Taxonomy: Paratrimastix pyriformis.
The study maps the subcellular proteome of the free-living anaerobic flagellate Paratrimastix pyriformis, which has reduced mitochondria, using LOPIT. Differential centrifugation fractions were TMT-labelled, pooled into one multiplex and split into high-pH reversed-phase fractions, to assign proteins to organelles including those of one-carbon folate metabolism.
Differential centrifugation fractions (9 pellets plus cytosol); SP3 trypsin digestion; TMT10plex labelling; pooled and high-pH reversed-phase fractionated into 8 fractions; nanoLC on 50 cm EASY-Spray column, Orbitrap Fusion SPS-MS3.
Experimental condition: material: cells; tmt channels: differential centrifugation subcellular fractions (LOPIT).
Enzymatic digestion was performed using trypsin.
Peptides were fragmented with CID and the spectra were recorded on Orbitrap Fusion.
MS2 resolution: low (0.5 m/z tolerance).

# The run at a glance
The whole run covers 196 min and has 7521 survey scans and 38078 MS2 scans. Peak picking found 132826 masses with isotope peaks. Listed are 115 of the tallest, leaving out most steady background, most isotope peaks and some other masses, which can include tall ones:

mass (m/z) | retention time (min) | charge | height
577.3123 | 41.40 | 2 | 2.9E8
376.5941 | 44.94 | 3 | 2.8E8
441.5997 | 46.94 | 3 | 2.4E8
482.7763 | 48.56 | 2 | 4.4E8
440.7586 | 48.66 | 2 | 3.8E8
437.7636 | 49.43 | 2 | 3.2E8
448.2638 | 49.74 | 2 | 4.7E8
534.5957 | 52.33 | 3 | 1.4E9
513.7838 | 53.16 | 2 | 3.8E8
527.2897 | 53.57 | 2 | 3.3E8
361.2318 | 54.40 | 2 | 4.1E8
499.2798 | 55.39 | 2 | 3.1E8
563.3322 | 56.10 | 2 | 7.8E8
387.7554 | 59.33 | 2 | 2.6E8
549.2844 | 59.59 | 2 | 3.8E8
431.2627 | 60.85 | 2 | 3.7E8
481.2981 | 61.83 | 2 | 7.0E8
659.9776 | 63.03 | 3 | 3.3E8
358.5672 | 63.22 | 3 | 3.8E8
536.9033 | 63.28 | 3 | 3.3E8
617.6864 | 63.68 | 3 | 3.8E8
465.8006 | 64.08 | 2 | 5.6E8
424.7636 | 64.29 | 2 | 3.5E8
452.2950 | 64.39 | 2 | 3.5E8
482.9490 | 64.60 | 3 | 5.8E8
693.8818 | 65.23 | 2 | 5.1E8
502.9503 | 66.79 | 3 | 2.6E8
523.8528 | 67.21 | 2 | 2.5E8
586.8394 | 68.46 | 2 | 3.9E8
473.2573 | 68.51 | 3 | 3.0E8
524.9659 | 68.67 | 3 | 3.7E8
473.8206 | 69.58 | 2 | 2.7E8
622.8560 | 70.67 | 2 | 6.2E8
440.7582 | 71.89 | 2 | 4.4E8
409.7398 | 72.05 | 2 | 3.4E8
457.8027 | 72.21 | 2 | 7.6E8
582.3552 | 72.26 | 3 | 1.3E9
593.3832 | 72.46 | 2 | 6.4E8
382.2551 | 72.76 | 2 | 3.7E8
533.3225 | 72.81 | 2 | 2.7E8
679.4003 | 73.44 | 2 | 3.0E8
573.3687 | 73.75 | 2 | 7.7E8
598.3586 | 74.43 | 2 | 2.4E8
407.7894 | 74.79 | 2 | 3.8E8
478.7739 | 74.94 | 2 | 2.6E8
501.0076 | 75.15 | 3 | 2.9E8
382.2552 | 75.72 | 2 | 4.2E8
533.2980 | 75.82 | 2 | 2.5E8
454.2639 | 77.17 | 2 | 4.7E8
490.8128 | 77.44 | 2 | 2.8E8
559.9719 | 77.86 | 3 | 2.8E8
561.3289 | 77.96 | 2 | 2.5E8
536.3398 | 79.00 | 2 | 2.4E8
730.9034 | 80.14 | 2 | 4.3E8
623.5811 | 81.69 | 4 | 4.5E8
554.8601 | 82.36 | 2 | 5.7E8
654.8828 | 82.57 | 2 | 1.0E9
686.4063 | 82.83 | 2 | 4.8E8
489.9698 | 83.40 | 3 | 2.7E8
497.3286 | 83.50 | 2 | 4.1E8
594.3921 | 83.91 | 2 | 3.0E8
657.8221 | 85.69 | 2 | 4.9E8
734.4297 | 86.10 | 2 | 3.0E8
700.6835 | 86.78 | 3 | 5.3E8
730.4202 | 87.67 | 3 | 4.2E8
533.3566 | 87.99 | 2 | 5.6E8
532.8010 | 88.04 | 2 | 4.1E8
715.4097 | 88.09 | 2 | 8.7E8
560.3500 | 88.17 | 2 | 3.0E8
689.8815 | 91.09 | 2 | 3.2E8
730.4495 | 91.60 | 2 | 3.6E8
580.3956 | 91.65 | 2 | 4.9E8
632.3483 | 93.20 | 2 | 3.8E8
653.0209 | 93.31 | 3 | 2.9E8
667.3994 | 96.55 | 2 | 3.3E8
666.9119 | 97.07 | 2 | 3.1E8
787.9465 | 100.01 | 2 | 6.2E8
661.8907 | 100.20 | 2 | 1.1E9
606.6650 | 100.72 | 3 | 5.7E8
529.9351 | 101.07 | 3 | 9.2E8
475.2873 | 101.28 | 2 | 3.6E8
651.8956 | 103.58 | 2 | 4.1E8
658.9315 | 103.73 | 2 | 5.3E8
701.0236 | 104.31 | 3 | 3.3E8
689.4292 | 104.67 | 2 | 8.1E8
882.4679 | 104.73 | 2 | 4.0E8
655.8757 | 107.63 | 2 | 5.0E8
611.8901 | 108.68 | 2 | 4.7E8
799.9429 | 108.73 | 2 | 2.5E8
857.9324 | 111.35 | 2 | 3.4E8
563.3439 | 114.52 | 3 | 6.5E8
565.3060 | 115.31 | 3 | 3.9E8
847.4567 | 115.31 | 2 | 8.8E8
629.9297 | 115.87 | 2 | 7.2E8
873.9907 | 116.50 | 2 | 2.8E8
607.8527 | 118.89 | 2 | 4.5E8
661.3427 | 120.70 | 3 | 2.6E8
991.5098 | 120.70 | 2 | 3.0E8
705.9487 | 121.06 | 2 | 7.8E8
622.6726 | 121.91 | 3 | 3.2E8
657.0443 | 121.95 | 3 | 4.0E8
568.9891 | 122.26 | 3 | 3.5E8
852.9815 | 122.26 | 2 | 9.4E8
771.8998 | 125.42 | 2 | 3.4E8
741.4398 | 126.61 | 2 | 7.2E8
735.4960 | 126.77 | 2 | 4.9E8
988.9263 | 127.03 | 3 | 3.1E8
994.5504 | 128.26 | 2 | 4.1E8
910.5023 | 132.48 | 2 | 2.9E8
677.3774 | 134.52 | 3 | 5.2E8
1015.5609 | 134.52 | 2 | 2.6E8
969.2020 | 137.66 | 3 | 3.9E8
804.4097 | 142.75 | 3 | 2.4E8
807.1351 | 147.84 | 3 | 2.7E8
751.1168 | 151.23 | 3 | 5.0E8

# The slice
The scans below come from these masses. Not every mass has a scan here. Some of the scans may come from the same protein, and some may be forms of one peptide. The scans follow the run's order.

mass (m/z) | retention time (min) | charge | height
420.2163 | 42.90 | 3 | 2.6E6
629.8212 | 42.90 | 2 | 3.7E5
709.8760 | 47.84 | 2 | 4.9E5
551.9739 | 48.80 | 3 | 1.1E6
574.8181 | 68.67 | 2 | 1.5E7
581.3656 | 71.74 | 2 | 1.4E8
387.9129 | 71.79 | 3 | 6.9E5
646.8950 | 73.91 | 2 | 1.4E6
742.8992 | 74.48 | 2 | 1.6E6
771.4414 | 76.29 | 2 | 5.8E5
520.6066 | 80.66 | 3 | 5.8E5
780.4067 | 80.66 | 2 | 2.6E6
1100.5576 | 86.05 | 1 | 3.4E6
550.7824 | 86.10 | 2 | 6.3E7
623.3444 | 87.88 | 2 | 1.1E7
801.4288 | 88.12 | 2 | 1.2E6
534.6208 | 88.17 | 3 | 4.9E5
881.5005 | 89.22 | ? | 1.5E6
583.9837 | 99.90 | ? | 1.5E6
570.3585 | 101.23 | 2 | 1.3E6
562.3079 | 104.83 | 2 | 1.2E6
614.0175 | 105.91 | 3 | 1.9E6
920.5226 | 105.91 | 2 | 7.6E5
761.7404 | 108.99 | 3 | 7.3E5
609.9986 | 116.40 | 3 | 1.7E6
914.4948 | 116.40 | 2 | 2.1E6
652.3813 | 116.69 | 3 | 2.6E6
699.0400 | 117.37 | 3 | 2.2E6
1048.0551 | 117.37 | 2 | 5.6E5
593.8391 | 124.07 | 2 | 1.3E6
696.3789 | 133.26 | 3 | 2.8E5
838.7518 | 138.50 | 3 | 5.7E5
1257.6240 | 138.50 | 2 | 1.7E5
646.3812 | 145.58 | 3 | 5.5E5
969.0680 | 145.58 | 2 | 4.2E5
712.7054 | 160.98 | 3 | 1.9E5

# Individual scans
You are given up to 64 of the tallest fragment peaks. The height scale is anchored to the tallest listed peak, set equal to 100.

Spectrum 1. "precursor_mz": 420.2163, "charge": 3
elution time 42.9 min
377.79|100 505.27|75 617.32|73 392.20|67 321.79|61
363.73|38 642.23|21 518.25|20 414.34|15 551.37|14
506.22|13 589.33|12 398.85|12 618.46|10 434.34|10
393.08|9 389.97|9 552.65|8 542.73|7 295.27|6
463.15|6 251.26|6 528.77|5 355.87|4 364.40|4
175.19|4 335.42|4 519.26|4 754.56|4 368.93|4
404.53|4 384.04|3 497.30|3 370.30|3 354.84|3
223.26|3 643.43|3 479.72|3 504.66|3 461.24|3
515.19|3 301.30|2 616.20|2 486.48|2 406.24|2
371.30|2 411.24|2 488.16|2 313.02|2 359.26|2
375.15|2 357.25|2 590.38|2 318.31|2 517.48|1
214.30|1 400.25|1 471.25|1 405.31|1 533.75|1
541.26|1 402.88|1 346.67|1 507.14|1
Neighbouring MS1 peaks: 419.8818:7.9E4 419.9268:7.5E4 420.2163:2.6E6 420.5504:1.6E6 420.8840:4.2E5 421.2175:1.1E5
What it could be:
1) [+229.1629]-AC[+57.0215]GVHLGC[+57.0215]R [0.99]
From: Small ribosomal subunit protein uS2 (PAPYR_6278, A0ABQ8UFG5)
Marked peaks: 175.19 = y1, 392.20 = y3, 505.27 = y4, 642.23 = y5, 321.79 = y5(2+), 479.72 = y8(2+), 301.30 = b1, 461.24 = b2, 518.25 = b3, 617.32 = b4, 377.79 = b5(2+), 434.34 = b6(2+), 542.73 = b8(2+), 589.33 = a4, 414.34 = precursor-H2O(3+), 393.08 = y3 isotope, 506.22 = y4 isotope, 519.26 = b3 isotope, 618.46 = b4 isotope, 643.43 = y5 isotope

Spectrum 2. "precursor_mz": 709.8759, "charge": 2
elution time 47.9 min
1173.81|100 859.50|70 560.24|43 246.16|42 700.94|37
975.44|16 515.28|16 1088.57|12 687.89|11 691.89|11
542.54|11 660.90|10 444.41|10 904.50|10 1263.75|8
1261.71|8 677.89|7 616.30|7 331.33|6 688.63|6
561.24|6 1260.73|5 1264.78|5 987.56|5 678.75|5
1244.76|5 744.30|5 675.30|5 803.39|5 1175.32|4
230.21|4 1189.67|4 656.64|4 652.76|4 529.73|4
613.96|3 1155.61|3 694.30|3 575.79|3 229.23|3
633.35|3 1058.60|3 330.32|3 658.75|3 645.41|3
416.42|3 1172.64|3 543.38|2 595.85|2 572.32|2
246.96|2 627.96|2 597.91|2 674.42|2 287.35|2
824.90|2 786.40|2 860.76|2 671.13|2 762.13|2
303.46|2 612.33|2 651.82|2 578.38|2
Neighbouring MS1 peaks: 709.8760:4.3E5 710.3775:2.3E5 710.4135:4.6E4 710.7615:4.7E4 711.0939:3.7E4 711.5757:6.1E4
What it could be:
1) [+229.1629]-TLATQDQADAR [0.99]
From: C2 domain-containing protein (PAPYR_2317, A0ABQ8UT69)
Marked peaks: 246.16 = y2, 560.24 = y5, 675.30 = y6, 803.39 = y7, 904.50 = y8, 975.44 = y9, 1088.57 = y10, 331.33 = b1, 444.41 = b2, 515.28 = b3, 616.30 = b4, 744.30 = b5, 859.50 = b6, 987.56 = b7, 1058.60 = b8, 1173.81 = b9, 1244.76 = b10, 229.23 = y2-NH3, 1155.61 = b9-H2O, 416.42 = a2, 700.94 = precursor-H2O(2+), 561.24 = y5 isotope

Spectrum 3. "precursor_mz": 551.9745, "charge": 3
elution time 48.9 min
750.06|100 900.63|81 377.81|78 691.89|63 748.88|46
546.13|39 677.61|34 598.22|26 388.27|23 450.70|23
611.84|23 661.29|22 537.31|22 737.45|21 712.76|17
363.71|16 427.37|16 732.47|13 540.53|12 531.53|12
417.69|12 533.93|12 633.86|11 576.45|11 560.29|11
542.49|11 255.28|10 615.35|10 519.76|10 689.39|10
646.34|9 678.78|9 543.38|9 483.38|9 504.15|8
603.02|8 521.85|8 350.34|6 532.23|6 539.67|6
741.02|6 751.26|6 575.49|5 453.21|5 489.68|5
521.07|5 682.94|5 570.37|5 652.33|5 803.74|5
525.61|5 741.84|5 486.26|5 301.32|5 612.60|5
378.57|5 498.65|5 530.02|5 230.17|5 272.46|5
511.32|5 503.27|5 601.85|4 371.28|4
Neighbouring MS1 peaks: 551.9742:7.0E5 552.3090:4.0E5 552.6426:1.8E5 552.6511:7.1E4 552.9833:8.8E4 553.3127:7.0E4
What it could be:
1) [+229.1629]-ASPLRPAATGAC[+57.0215]PR [0.99]
From: TAR RNA loop binding protein (PAPYR_5422, A0ABQ8UJA2)
Marked peaks: 503.27 = y4, 560.29 = y5, 661.29 = y6, 732.47 = y7, 900.63 = y9, 450.70 = y9(2+), 633.86 = y12(2+), 677.61 = y13(2+), 301.32 = b1, 388.27 = b2, 598.22 = b4, 377.81 = b5(2+), 611.84 = b11(2+), 691.89 = b12(2+), 486.26 = y4-NH3, 737.45 = b5-NH3, 603.02 = b11-H2O(2+), 576.45 = b10(2+) or y11-H2O(2+), 546.13 = precursor-H2O(3+)

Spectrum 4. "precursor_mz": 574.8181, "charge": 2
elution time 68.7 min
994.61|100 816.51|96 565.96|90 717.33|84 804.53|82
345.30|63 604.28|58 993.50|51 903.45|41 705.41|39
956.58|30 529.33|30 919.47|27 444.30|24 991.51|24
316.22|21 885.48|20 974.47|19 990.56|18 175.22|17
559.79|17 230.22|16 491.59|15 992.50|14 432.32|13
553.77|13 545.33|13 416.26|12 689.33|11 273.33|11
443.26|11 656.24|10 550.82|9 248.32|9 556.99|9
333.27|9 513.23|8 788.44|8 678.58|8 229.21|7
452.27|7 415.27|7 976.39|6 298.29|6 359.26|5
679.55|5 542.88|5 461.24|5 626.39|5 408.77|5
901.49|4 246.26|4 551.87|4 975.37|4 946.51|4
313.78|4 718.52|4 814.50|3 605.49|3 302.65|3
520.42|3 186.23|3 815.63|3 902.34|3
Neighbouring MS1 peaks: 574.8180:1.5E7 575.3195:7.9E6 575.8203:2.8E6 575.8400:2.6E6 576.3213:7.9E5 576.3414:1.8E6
What it could be:
1) [+229.1629]-DVC[+57.0215]IVSAR [0.99]
From: Small ribosomal subunit protein uS2 (PAPYR_6278, A0ABQ8UFG5)
Marked peaks: 175.22 = y1, 246.26 = y2, 333.27 = y3, 432.32 = y4, 545.33 = y5, 273.33 = y5(2+), 705.41 = y6, 804.53 = y7, 345.30 = b1, 444.30 = b2, 604.28 = b3, 717.33 = b4, 816.51 = b5, 903.45 = b6, 974.47 = b7, 229.21 = y2-NH3, 316.22 = y3-NH3, 415.27 = y4-NH3, 885.48 = b6-H2O, 956.58 = b7-H2O, 416.26 = a2, 788.44 = a5, 946.51 = a7, 565.96 = precursor-H2O(2+), 718.52 = b4 isotope, 975.37 = b7 isotope

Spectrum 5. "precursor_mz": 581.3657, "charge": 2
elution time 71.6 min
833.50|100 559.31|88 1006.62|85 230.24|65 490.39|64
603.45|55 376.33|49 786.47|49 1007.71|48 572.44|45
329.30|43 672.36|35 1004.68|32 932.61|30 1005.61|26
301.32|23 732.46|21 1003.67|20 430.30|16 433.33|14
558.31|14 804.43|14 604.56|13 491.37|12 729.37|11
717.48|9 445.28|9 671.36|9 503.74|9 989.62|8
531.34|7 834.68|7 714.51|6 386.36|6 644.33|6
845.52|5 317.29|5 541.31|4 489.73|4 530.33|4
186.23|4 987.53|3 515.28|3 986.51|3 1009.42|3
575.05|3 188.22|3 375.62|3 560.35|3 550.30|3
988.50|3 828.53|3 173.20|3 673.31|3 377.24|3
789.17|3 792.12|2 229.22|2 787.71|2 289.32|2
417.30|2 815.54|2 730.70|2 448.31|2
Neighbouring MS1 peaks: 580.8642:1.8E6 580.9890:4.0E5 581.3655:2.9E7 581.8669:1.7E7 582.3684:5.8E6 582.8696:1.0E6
What it could be:
1) [+229.1629]-VTELGGK[+229.1629] [0.99]
From: Glutamate dehydrogenase (PAPYR_7442, A0ABQ8UCY7)
Marked peaks: 376.33 = y1, 433.33 = y2, 490.39 = y3, 603.45 = y4, 732.46 = y5, 833.50 = y6, 329.30 = b1, 430.30 = b2, 559.31 = b3, 672.36 = b4, 729.37 = b5, 786.47 = b6, 714.51 = y5-H2O, 815.54 = y6-H2O, 541.31 = b3-H2O, 301.32 = a1, 531.34 = a3, 572.44 = precursor-H2O(2+), 377.24 = y1 isotope, 491.37 = y3 isotope, 560.35 = b3 isotope, 604.56 = y4 isotope, 673.31 = b4 isotope, 834.68 = y6 isotope

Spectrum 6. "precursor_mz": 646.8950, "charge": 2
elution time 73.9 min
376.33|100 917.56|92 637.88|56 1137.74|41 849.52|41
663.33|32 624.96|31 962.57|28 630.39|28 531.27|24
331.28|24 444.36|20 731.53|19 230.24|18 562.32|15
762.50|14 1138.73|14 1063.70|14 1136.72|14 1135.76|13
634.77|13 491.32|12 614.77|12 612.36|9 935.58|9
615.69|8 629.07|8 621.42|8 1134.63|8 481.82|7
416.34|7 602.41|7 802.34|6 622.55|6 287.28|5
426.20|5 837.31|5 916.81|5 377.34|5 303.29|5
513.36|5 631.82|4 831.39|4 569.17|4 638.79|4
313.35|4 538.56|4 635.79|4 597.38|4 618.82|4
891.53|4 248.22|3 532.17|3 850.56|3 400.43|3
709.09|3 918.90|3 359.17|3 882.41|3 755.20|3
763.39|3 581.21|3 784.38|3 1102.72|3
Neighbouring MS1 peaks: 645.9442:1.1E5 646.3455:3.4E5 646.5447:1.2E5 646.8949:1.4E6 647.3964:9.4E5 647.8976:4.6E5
What it could be:
1) [+229.1629]-TISVTADK[+229.1629] [0.99]
From: TAR RNA loop binding protein (PAPYR_5422, A0ABQ8UJA2)
Marked peaks: 376.33 = y1, 491.32 = y2, 562.32 = y3, 663.33 = y4, 762.50 = y5, 849.52 = y6, 962.57 = y7, 481.82 = y7(2+), 331.28 = b1, 444.36 = b2, 531.27 = b3, 630.39 = b4, 731.53 = b5, 917.56 = b7, 513.36 = b3-H2O, 612.36 = b4-H2O, 303.29 = a1, 416.34 = a2, 602.41 = a4, 637.88 = precursor-H2O(2+), 377.34 = y1 isotope, 532.17 = b3 isotope, 763.39 = y5 isotope, 850.56 = y6 isotope

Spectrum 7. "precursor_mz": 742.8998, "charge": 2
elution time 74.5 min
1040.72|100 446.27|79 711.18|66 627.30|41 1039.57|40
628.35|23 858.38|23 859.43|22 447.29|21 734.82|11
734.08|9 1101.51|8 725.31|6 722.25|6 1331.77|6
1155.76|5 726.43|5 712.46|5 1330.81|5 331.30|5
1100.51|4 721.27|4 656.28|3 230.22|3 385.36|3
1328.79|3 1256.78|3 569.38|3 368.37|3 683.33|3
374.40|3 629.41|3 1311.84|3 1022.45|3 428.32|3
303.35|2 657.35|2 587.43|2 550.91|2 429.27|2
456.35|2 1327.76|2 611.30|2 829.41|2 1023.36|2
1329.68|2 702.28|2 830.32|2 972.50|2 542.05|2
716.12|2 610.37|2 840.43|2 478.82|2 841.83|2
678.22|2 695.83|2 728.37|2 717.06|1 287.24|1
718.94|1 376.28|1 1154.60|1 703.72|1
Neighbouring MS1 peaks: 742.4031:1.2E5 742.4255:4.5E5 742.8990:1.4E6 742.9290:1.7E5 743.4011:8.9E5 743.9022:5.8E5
What it could be:
1) [+229.1629]-TDPLSDNQPIR [0.99]
From: Small ribosomal subunit protein uS2 (PAPYR_6278, A0ABQ8UFG5)
Marked peaks: 385.36 = y3, 627.30 = y5, 1039.57 = y9, 331.30 = b1, 446.27 = b2, 656.28 = b4, 858.38 = b6, 972.50 = b7, 1100.51 = b8, 1022.45 = y9-NH3, 428.32 = b2-H2O, 840.43 = b6-H2O, 303.35 = a1, 734.08 = precursor-H2O(2+), 734.82 = precursor-NH3(2+), 447.29 = b2 isotope, 1023.36 = y9-NH3 isotope

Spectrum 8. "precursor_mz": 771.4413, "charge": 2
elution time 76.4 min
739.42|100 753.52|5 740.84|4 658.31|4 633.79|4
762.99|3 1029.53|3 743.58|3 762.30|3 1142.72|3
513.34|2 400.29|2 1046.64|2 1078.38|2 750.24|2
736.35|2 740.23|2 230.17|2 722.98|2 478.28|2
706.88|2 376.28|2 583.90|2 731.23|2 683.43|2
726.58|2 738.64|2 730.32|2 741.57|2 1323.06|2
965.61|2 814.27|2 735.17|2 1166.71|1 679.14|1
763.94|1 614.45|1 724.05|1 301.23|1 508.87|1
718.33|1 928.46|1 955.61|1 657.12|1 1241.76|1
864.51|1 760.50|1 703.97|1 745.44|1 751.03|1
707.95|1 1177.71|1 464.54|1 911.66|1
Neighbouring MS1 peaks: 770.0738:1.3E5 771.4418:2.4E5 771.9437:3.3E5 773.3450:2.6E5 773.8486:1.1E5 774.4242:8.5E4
What it could be:
1) [+229.1629]-AVITGM[+15.9949]NYAK[+229.1629] [0.90]
From: Small ribosomal subunit protein uS2 (PAPYR_6278, A0ABQ8UFG5)
Marked peaks: 1029.53 = y7, 1142.72 = y8, 400.29 = b2, 513.34 = b3, 762.30 = precursor-H2O(2+)

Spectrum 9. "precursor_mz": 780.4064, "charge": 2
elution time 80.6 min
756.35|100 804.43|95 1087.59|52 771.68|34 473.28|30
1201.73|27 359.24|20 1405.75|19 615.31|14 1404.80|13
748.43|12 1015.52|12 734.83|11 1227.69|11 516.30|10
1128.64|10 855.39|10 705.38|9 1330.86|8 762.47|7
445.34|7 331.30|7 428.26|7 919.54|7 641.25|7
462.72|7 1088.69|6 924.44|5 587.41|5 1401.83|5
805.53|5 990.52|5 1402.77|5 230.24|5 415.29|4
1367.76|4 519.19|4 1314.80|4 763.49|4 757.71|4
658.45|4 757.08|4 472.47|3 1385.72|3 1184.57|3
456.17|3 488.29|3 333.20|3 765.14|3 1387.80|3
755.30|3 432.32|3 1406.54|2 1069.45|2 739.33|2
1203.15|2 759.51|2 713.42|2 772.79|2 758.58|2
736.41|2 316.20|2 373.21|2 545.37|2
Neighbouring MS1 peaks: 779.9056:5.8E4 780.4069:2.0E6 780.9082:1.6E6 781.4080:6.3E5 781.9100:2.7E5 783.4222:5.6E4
Against scan 4, this peptide measures about 411.18 Da heavier. Recurring here: scan 4's y3, y4, y5, y6 and y7. Shifted by that mass: scan 4's b1 to 756.35 (b5 here), b2 to 855.39 (b6 here), b3 to 1015.52 (b7 here), b4 to 1128.64 (b8 here), b5 to 1227.69 (b9 here).
What it could be:
1) [+229.1629]-ENPADVC[+57.0215]IVSAR [0.99]
From: Small ribosomal subunit protein uS2 (PAPYR_6278, A0ABQ8UFG5)
Marked peaks: 333.20 = y3, 432.32 = y4, 545.37 = y5, 705.38 = y6, 804.43 = y7, 919.54 = y8, 990.52 = y9, 1087.59 = y10, 1201.73 = y11, 359.24 = b1, 473.28 = b2, 641.25 = b4, 756.35 = b5, 855.39 = b6, 1015.52 = b7, 1128.64 = b8, 1227.69 = b9, 1314.80 = b10, 1385.72 = b11, 316.20 = y3-NH3, 415.29 = y4-NH3, 1184.57 = y11-NH3, 456.17 = b2-NH3, 739.33 = b5-NH3, 1367.76 = b11-H2O, 331.30 = a1, 445.34 = a2, 771.68 = precursor-H2O(2+), 805.53 = y7 isotope, 1088.69 = y10 isotope

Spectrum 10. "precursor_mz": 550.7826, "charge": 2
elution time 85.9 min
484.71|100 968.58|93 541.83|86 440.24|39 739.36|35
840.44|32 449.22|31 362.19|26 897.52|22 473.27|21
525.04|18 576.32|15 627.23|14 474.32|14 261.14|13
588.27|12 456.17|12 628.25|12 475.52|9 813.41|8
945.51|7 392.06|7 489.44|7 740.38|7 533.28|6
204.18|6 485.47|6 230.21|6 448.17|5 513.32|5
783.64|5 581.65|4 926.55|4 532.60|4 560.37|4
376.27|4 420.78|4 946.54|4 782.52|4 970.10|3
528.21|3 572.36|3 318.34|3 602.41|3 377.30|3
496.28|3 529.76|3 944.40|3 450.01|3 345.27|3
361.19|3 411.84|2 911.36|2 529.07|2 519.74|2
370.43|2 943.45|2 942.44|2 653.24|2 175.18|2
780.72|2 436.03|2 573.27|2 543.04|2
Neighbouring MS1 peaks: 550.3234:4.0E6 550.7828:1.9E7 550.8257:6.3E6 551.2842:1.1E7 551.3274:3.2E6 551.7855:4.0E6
What it could be:
1) [+229.1629]-FAQYTGAN [0.99]
From: Small ribosomal subunit protein uS2 (PAPYR_6278, A0ABQ8UFG5)
Marked peaks: 204.18 = y2, 261.14 = y3, 362.19 = y4, 525.04 = y5, 653.24 = y6, 576.32 = b3, 739.36 = b4, 840.44 = b5, 897.52 = b6, 968.58 = b7, 541.83 = precursor-H2O(2+), 740.38 = b4 isotope

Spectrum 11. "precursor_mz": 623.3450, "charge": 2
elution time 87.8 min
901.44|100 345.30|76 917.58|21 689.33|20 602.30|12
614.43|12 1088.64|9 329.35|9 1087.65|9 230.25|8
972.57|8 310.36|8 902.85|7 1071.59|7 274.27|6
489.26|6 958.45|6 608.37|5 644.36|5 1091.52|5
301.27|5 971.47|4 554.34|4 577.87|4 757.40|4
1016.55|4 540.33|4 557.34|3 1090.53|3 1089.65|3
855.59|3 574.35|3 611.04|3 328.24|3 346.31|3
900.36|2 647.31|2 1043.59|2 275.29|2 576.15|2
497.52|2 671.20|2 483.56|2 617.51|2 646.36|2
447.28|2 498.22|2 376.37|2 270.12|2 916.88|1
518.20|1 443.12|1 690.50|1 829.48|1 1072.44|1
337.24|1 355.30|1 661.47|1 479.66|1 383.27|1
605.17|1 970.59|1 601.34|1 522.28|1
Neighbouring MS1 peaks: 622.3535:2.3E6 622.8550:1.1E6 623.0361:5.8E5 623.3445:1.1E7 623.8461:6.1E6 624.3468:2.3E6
What it could be:
1) [+229.1629]-VC[+57.0215]LSPDGLR [0.99]
From: WS beta-transducin repeats protein (PAPYR_721, A0ABQ8UZB0)
Marked peaks: 345.30 = y3, 557.34 = y5, 644.36 = y6, 757.40 = y7, 917.58 = y8, 329.35 = b1, 489.26 = b2, 602.30 = b3, 689.33 = b4, 901.44 = b6, 958.45 = b7, 1071.59 = b8, 328.24 = y3-NH3, 540.33 = y5-NH3, 900.36 = y8-NH3, 301.27 = a1, 574.35 = a3, 1043.59 = a8, 614.43 = precursor-H2O(2+), 690.50 = b4 isotope, 1072.44 = b8 isotope

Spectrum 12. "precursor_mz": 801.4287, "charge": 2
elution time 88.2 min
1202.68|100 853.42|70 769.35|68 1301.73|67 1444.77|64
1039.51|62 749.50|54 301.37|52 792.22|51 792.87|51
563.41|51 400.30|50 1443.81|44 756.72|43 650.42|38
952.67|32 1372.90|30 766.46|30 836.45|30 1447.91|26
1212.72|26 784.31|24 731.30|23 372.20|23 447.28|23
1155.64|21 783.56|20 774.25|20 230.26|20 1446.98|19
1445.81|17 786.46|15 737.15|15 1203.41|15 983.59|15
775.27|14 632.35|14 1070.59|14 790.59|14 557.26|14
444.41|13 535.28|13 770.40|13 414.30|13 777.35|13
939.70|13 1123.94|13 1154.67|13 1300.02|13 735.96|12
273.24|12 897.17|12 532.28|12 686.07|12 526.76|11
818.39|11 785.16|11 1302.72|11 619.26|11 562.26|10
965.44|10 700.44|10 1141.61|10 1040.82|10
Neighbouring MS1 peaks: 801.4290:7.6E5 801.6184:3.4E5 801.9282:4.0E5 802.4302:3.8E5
What it could be:
1) [+229.1629]-AVYSVSFSAASQR [0.99]
From: WS beta-transducin repeats protein (PAPYR_721, A0ABQ8UZB0)
Marked peaks: 532.28 = y5, 619.26 = y6, 766.46 = y7, 853.42 = y8, 952.67 = y9, 1039.51 = y10, 1202.68 = y11, 1301.73 = y12, 301.37 = b1, 400.30 = b2, 563.41 = b3, 650.42 = b4, 749.50 = b5, 983.59 = b7, 1070.59 = b8, 1141.61 = b9, 1212.72 = b10, 632.35 = b4-H2O, 273.24 = a1, 535.28 = a3, 372.20 = y3-H2O or a2, 836.45 = b6 or y8-NH3, 792.22 = precursor-H2O(2+), 1302.72 = y12 isotope

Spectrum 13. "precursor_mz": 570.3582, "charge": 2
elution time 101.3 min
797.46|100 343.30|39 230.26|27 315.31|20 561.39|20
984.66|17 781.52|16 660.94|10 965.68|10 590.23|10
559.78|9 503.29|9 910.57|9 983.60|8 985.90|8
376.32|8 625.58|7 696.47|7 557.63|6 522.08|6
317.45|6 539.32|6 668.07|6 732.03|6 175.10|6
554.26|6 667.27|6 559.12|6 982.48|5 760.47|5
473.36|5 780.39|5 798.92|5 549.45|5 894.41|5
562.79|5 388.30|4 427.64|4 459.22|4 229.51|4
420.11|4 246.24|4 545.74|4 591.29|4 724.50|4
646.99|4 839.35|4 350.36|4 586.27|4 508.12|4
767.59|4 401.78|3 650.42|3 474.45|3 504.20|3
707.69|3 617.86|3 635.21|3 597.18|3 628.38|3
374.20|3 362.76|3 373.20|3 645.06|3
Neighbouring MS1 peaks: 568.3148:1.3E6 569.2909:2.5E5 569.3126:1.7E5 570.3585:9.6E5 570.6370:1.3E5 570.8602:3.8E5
What it could be:
1) [+229.1629]-LPNLGGLAR [0.99]
From: TAR RNA loop binding protein (PAPYR_5422, A0ABQ8UJA2)
Marked peaks: 175.10 = y1, 246.24 = y2, 473.36 = y5, 797.46 = y8, 343.30 = b1, 724.50 = b5, 781.52 = b6, 965.68 = b8, 650.42 = b4-NH3, 315.31 = a1, 696.47 = a5, 561.39 = precursor-H2O(2+)

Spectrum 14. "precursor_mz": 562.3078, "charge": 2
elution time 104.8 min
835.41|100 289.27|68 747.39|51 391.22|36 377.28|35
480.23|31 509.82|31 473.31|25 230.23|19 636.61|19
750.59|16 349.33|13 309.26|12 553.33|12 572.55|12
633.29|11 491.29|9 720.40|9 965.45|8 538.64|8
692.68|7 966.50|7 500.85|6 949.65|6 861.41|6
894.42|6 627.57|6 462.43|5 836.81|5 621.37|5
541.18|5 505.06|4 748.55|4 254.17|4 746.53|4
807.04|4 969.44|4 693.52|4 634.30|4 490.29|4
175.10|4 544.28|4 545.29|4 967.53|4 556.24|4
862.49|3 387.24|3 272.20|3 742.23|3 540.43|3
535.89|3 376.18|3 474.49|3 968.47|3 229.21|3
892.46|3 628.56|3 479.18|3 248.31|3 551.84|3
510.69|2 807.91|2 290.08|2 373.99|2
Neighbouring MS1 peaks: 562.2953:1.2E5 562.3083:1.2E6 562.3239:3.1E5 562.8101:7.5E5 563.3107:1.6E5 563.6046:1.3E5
What it could be:
1) [+229.1629]-FPFVDGGR [0.85]
From: Uncharacterized protein (PAPYR_5323, A0ABQ8ULI4)
Marked peaks: 175.10 = y1, 289.27 = y3, 747.39 = y7, 377.28 = b1, 621.37 = b3, 720.40 = b4, 835.41 = b5, 892.46 = b6, 949.65 = b7, 272.20 = y3-NH3, 387.24 = y4-NH3, 633.29 = y6-NH3, 349.33 = a1, 553.33 = precursor-H2O(2+), 634.30 = y6-NH3 isotope, 748.55 = y7 isotope

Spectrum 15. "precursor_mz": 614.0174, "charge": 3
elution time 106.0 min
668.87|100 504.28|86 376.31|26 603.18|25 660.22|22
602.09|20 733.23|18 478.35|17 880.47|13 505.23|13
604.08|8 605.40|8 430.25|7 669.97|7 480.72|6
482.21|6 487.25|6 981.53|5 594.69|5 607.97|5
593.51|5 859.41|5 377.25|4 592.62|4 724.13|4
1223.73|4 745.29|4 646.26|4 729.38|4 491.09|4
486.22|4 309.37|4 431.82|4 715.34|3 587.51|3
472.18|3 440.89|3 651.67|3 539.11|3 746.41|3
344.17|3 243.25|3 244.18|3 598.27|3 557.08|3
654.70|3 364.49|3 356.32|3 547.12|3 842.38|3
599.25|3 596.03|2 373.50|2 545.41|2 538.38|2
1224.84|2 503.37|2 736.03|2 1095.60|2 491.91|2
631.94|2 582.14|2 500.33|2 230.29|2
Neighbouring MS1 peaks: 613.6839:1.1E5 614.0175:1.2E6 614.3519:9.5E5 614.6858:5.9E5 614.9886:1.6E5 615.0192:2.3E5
What it could be:
1) [+229.1629]-FTPGTFTNQIQK[+229.1629] [0.99]
From: Small ribosomal subunit protein uS2 (PAPYR_6278, A0ABQ8UFG5)
Marked peaks: 376.31 = y1, 504.28 = y2, 430.25 = y5(2+), 480.72 = y6(2+), 478.35 = b2, 880.47 = b6, 981.53 = b7, 1095.60 = b8, 1223.73 = b9, 668.87 = b10(2+), 733.23 = b11(2+), 603.18 = b9-H2O(2+), 660.22 = b10-H2O(2+) or b10-NH3(2+), 505.23 = y2 isotope, 1224.84 = b9 isotope

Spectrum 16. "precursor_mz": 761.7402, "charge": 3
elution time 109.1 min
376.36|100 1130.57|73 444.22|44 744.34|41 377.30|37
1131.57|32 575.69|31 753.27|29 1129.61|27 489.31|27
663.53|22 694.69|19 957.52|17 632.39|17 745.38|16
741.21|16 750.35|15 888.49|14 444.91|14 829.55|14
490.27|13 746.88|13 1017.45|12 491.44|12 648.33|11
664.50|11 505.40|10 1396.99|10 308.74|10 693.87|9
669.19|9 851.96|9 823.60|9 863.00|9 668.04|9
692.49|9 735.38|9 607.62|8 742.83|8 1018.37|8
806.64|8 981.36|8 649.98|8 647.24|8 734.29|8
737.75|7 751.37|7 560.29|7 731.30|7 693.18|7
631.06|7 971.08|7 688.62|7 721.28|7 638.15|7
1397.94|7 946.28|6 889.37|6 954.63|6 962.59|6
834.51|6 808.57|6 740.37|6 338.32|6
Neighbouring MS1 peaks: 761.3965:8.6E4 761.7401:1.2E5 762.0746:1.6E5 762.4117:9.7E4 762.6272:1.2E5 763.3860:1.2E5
What it could be:
1) [+229.1629]-RDDGVN[+0.9840]VINIGMTYEK[+229.1629] [0.75]
2) [+229.1629]-RDDGVNVIN[+0.9840]IGMTYEK[+229.1629] [0.20]
From: Small ribosomal subunit protein uS2 (PAPYR_6278, A0ABQ8UFG5)
Marked peaks (top candidate): 376.36 = y1, 505.40 = y2, 957.52 = y6, 1396.99 = y10, 834.51 = y13(2+), 308.74 = b3(2+), 444.22 = b6(2+), 607.62 = b9(2+), 692.49 = b11(2+), 808.57 = b13(2+), 954.63 = b15(2+), 744.34 = a5, 1397.94 = y10 isotope

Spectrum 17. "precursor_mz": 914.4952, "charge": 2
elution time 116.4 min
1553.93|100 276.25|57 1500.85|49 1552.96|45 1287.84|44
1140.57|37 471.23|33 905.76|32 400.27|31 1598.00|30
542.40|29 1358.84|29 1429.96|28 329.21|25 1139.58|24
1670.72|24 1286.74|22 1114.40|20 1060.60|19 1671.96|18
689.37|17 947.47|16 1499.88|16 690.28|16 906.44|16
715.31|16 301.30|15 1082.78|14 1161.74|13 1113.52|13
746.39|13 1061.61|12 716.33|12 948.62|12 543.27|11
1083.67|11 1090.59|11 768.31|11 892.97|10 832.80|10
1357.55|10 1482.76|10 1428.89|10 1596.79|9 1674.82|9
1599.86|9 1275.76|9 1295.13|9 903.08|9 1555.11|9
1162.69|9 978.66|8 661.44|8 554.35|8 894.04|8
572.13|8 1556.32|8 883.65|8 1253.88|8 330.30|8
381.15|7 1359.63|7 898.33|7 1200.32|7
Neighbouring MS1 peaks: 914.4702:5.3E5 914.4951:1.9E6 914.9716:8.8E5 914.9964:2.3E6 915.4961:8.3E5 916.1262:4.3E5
What it could be:
1) [+229.1629]-VAAAFGSNITLYDTR [0.99]
From: WS beta-transducin repeats protein (PAPYR_721, A0ABQ8UZB0)
Marked peaks: 276.25 = y2, 554.35 = y4, 768.31 = y6, 1082.78 = y9, 1139.58 = y10, 1286.74 = y11, 1357.55 = y12, 1428.89 = y13, 1499.88 = y14, 329.21 = b1, 400.27 = b2, 471.23 = b3, 542.40 = b4, 689.37 = b5, 746.39 = b6, 947.47 = b8, 1060.60 = b9, 1161.74 = b10, 1552.96 = b13, 1482.76 = y14-NH3, 301.30 = a1, 661.44 = a5, 905.76 = precursor-H2O(2+), 543.27 = b4 isotope, 948.62 = b8 isotope, 1061.61 = b9 isotope, 1083.67 = y9 isotope, 1162.69 = b10 isotope

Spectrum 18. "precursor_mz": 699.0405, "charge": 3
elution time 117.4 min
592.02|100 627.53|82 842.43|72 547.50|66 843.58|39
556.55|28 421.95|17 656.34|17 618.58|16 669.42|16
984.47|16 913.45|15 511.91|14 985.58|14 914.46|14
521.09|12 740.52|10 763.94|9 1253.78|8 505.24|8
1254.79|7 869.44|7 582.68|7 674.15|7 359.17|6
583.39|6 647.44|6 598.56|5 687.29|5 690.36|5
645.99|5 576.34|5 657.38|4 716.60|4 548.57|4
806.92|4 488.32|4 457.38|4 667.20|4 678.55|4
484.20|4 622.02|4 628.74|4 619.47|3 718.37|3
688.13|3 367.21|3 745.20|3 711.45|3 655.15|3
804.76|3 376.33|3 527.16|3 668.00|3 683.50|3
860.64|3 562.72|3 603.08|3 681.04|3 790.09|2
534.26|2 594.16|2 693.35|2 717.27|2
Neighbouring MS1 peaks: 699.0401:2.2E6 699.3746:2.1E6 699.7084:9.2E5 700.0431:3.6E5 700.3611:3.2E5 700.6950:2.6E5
What it could be:
1) [+229.1629]-ALELPEGTAAAPAWESPR [0.90]
From: Uncharacterized protein (PAPYR_5323, A0ABQ8ULI4)
Marked peaks: 359.17 = y3, 488.32 = y4, 842.43 = y7, 421.95 = y7(2+), 913.45 = y8, 984.47 = y9, 556.55 = b9(2+), 592.02 = b10(2+), 1253.78 = b11, 627.53 = b11(2+), 547.50 = b9-H2O(2+), 618.58 = b11-H2O(2+), 656.34 = b4 or y5-H2O, 843.58 = y7 isotope, 1254.79 = b11 isotope

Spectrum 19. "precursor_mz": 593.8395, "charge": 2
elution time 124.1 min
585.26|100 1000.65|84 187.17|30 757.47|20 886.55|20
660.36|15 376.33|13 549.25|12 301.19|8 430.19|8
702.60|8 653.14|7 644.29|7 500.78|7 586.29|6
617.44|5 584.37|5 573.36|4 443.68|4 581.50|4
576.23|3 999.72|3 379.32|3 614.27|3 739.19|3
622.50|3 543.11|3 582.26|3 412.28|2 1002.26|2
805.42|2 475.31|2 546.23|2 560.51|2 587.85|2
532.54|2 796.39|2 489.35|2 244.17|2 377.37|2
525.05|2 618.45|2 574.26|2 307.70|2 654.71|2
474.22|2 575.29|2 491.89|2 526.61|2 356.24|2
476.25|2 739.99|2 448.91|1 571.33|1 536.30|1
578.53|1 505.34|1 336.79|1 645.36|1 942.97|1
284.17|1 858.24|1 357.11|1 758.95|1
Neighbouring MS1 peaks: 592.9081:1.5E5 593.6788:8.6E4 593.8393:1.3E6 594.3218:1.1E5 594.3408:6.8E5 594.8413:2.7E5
What it could be:
1) [+229.1629]-MIVAIENPA [0.99]
From: Small ribosomal subunit protein uS2 (PAPYR_6278, A0ABQ8UFG5)
Marked peaks: 187.17 = y2, 301.19 = y3, 430.19 = y4, 614.27 = y6, 573.36 = b3, 644.29 = b4, 757.47 = b5, 886.55 = b6, 1000.65 = b7, 412.28 = y4-H2O, 585.26 = precursor-H2O(2+), 574.26 = b3 isotope, 645.36 = b4 isotope

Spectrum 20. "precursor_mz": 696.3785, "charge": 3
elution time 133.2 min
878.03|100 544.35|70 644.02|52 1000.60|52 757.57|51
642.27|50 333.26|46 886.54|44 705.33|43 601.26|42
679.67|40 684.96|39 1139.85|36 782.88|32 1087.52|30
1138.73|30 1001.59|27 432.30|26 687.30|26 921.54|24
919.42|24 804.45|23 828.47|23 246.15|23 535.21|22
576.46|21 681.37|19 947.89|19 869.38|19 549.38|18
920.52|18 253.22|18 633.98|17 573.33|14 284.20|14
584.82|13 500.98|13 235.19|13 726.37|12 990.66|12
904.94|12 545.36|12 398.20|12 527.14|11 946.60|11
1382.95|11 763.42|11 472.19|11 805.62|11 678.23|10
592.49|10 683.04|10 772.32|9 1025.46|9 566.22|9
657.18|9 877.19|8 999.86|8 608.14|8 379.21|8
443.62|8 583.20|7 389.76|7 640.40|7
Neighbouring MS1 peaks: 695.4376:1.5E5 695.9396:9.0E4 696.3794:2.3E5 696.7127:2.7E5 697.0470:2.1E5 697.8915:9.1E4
Against scan 9, this peptide measures about 527.32 Da heavier. The peaks in common include that scan's y4, y6, y7, y8 and y10. Shifted by that mass: that scan's b1 to 886.54 (b6 here), b2 to 1000.60 (b7 here).
What it could be:
1) [+229.1629]-MIVAIENPADVC[+57.0215]IVSAR [0.99]
From: Small ribosomal subunit protein uS2 (PAPYR_6278, A0ABQ8UFG5)
Marked peaks: 246.15 = y2, 432.30 = y4, 705.33 = y6, 804.45 = y7, 919.42 = y8, 1087.52 = y10, 544.35 = y10(2+), 601.26 = y11(2+), 573.33 = b3, 757.57 = b5, 379.21 = b5(2+), 886.54 = b6, 1000.60 = b7, 500.98 = b7(2+), 549.38 = b8(2+), 584.82 = b9(2+), 642.27 = b10(2+), 772.32 = b12(2+), 828.47 = b13(2+), 878.03 = b14(2+), 921.54 = b15(2+), 687.30 = y6-H2O, 592.49 = y11-H2O(2+), 683.04 = b11-H2O(2+), 333.26 = y3 or a1, 805.62 = y7 isotope, 1001.59 = b7 isotope

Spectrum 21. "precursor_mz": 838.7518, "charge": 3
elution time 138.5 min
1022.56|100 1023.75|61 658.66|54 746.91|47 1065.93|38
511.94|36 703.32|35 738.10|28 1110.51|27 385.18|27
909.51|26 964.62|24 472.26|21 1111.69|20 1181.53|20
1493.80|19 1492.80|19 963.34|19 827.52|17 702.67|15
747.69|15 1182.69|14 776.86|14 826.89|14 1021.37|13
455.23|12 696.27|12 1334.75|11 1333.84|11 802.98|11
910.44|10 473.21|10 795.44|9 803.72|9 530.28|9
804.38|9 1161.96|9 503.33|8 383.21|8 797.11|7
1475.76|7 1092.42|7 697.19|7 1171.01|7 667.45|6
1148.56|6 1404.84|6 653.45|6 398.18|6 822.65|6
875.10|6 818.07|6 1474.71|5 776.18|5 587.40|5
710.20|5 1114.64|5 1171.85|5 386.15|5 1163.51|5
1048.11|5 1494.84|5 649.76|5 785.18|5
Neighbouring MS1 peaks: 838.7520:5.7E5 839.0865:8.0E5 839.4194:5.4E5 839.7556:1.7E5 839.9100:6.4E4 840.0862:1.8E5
What it could be:
1) [+229.1629]-ESSYVNIPTIAFC[+57.0215]DTDSPLR [0.99]
From: Small ribosomal subunit protein uS2 (PAPYR_6278, A0ABQ8UFG5)
Marked peaks: 385.18 = y3, 472.26 = y4, 587.40 = y5, 963.34 = y8, 1110.51 = y9, 1181.53 = y10, 1492.80 = y13, 746.91 = y13(2+), 803.72 = y14(2+), 696.27 = b4, 795.44 = b5, 909.51 = b6, 1022.56 = b7, 511.94 = b7(2+), 1333.84 = b10, 667.45 = b10(2+), 1404.84 = b11, 703.32 = b11(2+), 776.86 = b12(2+), 964.62 = b15(2+), 1065.93 = b17(2+), 1092.42 = y9-H2O, 1163.51 = y10-H2O, 1474.71 = y13-H2O, 1475.76 = y13-NH3, 738.10 = y13-H2O(2+), 658.66 = b10-H2O(2+), 455.23 = y4-NH3 or b6(2+), 386.15 = y3 isotope, 697.19 = b4 isotope, 910.44 = b6 isotope, 1023.75 = b7 isotope, 1111.69 = y9 isotope, 1182.69 = y10 isotope, 1334.75 = b10 isotope, 1493.80 = y13 isotope

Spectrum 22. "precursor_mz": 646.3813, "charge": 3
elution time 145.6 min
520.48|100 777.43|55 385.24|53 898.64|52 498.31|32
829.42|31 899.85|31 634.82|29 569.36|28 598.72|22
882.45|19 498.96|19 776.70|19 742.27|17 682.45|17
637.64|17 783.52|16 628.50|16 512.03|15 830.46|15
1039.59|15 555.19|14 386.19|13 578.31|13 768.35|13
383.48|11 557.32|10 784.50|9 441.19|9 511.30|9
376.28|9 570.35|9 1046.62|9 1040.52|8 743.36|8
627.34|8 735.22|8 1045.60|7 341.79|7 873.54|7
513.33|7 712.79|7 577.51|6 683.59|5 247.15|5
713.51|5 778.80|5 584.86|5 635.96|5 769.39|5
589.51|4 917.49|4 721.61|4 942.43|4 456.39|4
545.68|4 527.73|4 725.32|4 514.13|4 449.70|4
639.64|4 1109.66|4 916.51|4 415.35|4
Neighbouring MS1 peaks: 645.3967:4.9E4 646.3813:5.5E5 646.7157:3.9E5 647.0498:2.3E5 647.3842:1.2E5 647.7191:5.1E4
Compared with scan 7, this peptide measures about 452.34 Da heavier. The peaks in common include that scan's y3, y5 and y9. Moved by the same mass: that scan's b1 to 783.52 (b5 here), b2 to 898.64 (b6 here).
What it could be:
1) [+229.1629]-LLILTDPLSDNQPIR [0.99]
From: Small ribosomal subunit protein uS2 (PAPYR_6278, A0ABQ8UFG5)
Marked peaks: 385.24 = y3, 513.33 = y4, 627.34 = y5, 742.27 = y6, 829.42 = y7, 415.35 = y7(2+), 942.43 = y8, 1039.59 = y9, 520.48 = y9(2+), 628.50 = y11(2+), 456.39 = b2, 569.36 = b3, 682.45 = b4, 783.52 = b5, 898.64 = b6, 498.31 = b7(2+), 555.19 = b8(2+), 598.72 = b9(2+), 712.79 = b11(2+), 777.43 = b12(2+), 882.45 = b14(2+), 725.32 = y6-NH3, 511.30 = y9-H2O(2+), 589.51 = b9-H2O(2+), 386.19 = y3 isotope, 570.35 = b3 isotope, 683.59 = b4 isotope, 743.36 = y6 isotope, 784.50 = b5 isotope, 830.46 = y7 isotope, 1040.52 = y9 isotope

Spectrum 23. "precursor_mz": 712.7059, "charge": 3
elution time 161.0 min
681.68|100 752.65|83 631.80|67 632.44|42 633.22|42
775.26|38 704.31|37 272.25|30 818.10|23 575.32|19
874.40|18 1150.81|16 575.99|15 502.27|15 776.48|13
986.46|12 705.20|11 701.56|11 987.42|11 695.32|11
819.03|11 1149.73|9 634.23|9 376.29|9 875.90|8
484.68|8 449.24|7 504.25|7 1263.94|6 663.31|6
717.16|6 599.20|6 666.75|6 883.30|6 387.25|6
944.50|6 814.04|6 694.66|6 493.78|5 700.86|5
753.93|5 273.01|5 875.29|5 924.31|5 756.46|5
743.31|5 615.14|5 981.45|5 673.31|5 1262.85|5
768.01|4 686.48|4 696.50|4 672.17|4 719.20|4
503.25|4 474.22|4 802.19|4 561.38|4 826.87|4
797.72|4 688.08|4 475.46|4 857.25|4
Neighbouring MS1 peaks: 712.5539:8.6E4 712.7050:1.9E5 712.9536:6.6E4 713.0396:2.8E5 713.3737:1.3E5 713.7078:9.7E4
What it could be:
1) [+229.1629]-LLWNTEYLVAAMDDPR [0.99]
From: TAR RNA loop binding protein (PAPYR_5422, A0ABQ8UJA2)
Marked peaks: 272.25 = y2, 387.25 = y3, 502.27 = y4, 704.31 = y6, 775.26 = y7, 874.40 = y8, 575.99 = y10(2+), 756.46 = b4, 986.46 = b6, 1149.73 = b7, 1262.85 = b8, 631.80 = b8(2+), 681.68 = b9(2+), 752.65 = b11(2+), 818.10 = b12(2+), 981.45 = b15(2+), 503.25 = y4 isotope, 705.20 = y6 isotope, 875.29 = y8 isotope

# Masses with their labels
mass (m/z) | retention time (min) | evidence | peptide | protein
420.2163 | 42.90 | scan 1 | [+229.1629]-AC[+57.0215]GVHLGC[+57.0215]R | Small ribosomal subunit protein uS2 (A0ABQ8UFG5)
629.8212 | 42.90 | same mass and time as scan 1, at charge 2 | [+229.1629]-AC[+57.0215]GVHLGC[+57.0215]R | Small ribosomal subunit protein uS2 (A0ABQ8UFG5)
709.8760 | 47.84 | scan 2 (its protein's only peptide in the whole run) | [+229.1629]-TLATQDQADAR | C2 domain-containing protein (A0ABQ8UT69) (rests on one peptide)
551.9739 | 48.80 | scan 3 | [+229.1629]-ASPLRPAATGAC[+57.0215]PR | TAR RNA loop binding protein (A0ABQ8UJA2)
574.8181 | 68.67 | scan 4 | [+229.1629]-DVC[+57.0215]IVSAR | Small ribosomal subunit protein uS2 (A0ABQ8UFG5)
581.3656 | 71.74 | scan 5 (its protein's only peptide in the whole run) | [+229.1629]-VTELGGK[+229.1629] | Glutamate dehydrogenase (A0ABQ8UCY7) (rests on one peptide)
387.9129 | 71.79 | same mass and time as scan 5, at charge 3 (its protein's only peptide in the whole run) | [+229.1629]-VTELGGK[+229.1629] | Glutamate dehydrogenase (A0ABQ8UCY7) (rests on one peptide)
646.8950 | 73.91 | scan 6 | [+229.1629]-TISVTADK[+229.1629] | TAR RNA loop binding protein (A0ABQ8UJA2)
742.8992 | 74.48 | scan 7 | [+229.1629]-TDPLSDNQPIR | Small ribosomal subunit protein uS2 (A0ABQ8UFG5)
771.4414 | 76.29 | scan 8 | [+229.1629]-AVITGM[+15.9949]NYAK[+229.1629] | Small ribosomal subunit protein uS2 (A0ABQ8UFG5)
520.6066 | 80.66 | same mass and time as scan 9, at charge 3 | [+229.1629]-ENPADVC[+57.0215]IVSAR | Small ribosomal subunit protein uS2 (A0ABQ8UFG5)
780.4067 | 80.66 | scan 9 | [+229.1629]-ENPADVC[+57.0215]IVSAR | Small ribosomal subunit protein uS2 (A0ABQ8UFG5)
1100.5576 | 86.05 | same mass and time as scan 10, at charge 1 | [+229.1629]-FAQYTGAN | Small ribosomal subunit protein uS2 (A0ABQ8UFG5)
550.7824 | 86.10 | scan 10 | [+229.1629]-FAQYTGAN | Small ribosomal subunit protein uS2 (A0ABQ8UFG5)
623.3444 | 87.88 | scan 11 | [+229.1629]-VC[+57.0215]LSPDGLR | WS beta-transducin repeats protein (A0ABQ8UZB0)
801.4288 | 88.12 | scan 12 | [+229.1629]-AVYSVSFSAASQR | WS beta-transducin repeats protein (A0ABQ8UZB0)
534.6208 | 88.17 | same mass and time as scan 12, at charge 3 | [+229.1629]-AVYSVSFSAASQR | WS beta-transducin repeats protein (A0ABQ8UZB0)
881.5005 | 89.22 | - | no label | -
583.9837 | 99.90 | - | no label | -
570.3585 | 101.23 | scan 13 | [+229.1629]-LPNLGGLAR | TAR RNA loop binding protein (A0ABQ8UJA2)
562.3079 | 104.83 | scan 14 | [+229.1629]-FPFVDGGR | Uncharacterized protein (A0ABQ8ULI4)
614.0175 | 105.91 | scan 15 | [+229.1629]-FTPGTFTNQIQK[+229.1629] | Small ribosomal subunit protein uS2 (A0ABQ8UFG5)
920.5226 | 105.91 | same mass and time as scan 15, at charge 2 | [+229.1629]-FTPGTFTNQIQK[+229.1629] | Small ribosomal subunit protein uS2 (A0ABQ8UFG5)
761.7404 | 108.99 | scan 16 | [+229.1629]-RDDGVN[+0.9840]VINIGMTYEK[+229.1629] (site uncertain) | Small ribosomal subunit protein uS2 (A0ABQ8UFG5)
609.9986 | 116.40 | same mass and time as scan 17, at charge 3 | [+229.1629]-VAAAFGSNITLYDTR | WS beta-transducin repeats protein (A0ABQ8UZB0)
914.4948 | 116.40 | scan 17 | [+229.1629]-VAAAFGSNITLYDTR | WS beta-transducin repeats protein (A0ABQ8UZB0)
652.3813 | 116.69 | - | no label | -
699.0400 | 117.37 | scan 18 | [+229.1629]-ALELPEGTAAAPAWESPR | Uncharacterized protein (A0ABQ8ULI4)
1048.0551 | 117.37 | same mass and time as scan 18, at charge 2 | [+229.1629]-ALELPEGTAAAPAWESPR | Uncharacterized protein (A0ABQ8ULI4)
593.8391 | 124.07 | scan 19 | [+229.1629]-MIVAIENPA | Small ribosomal subunit protein uS2 (A0ABQ8UFG5)
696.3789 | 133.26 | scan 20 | [+229.1629]-MIVAIENPADVC[+57.0215]IVSAR | Small ribosomal subunit protein uS2 (A0ABQ8UFG5)
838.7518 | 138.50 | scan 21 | [+229.1629]-ESSYVNIPTIAFC[+57.0215]DTDSPLR | Small ribosomal subunit protein uS2 (A0ABQ8UFG5)
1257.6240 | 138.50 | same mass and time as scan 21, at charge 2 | [+229.1629]-ESSYVNIPTIAFC[+57.0215]DTDSPLR | Small ribosomal subunit protein uS2 (A0ABQ8UFG5)
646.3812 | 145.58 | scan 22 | [+229.1629]-LLILTDPLSDNQPIR | Small ribosomal subunit protein uS2 (A0ABQ8UFG5)
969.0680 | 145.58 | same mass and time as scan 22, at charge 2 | [+229.1629]-LLILTDPLSDNQPIR | Small ribosomal subunit protein uS2 (A0ABQ8UFG5)
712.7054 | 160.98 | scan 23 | [+229.1629]-LLWNTEYLVAAMDDPR | TAR RNA loop binding protein (A0ABQ8UJA2)

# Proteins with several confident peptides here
- Scans 1, 4, 7, 8, 9, 10, 15, 16, 19, 20, 21 and 22: 12 peptides of Small ribosomal subunit protein uS2 (PAPYR_6278, A0ABQ8UFG5). These scans cover residues 236-245, 331-339, 353-368, 375-391, 401-408, 414-425 and 432-466 of its 589 residues.
- Scans 3, 6, 13 and 23: 4 peptides of TAR RNA loop binding protein (PAPYR_5422, A0ABQ8UJA2). These scans cover residues 310-323, 1072-1087, 1524-1532 and 1557-1564 of its 1726 residues.
- Scans 11, 12 and 17: 3 peptides of WS beta-transducin repeats protein (PAPYR_721, A0ABQ8UZB0). These scans cover residues 264-276 and 326-349 of its 394 residues.
- Scans 14 and 18: 2 peptides of Uncharacterized protein (PAPYR_5323, A0ABQ8ULI4). These scans cover residues 117-124 and 170-187 of its 282 residues.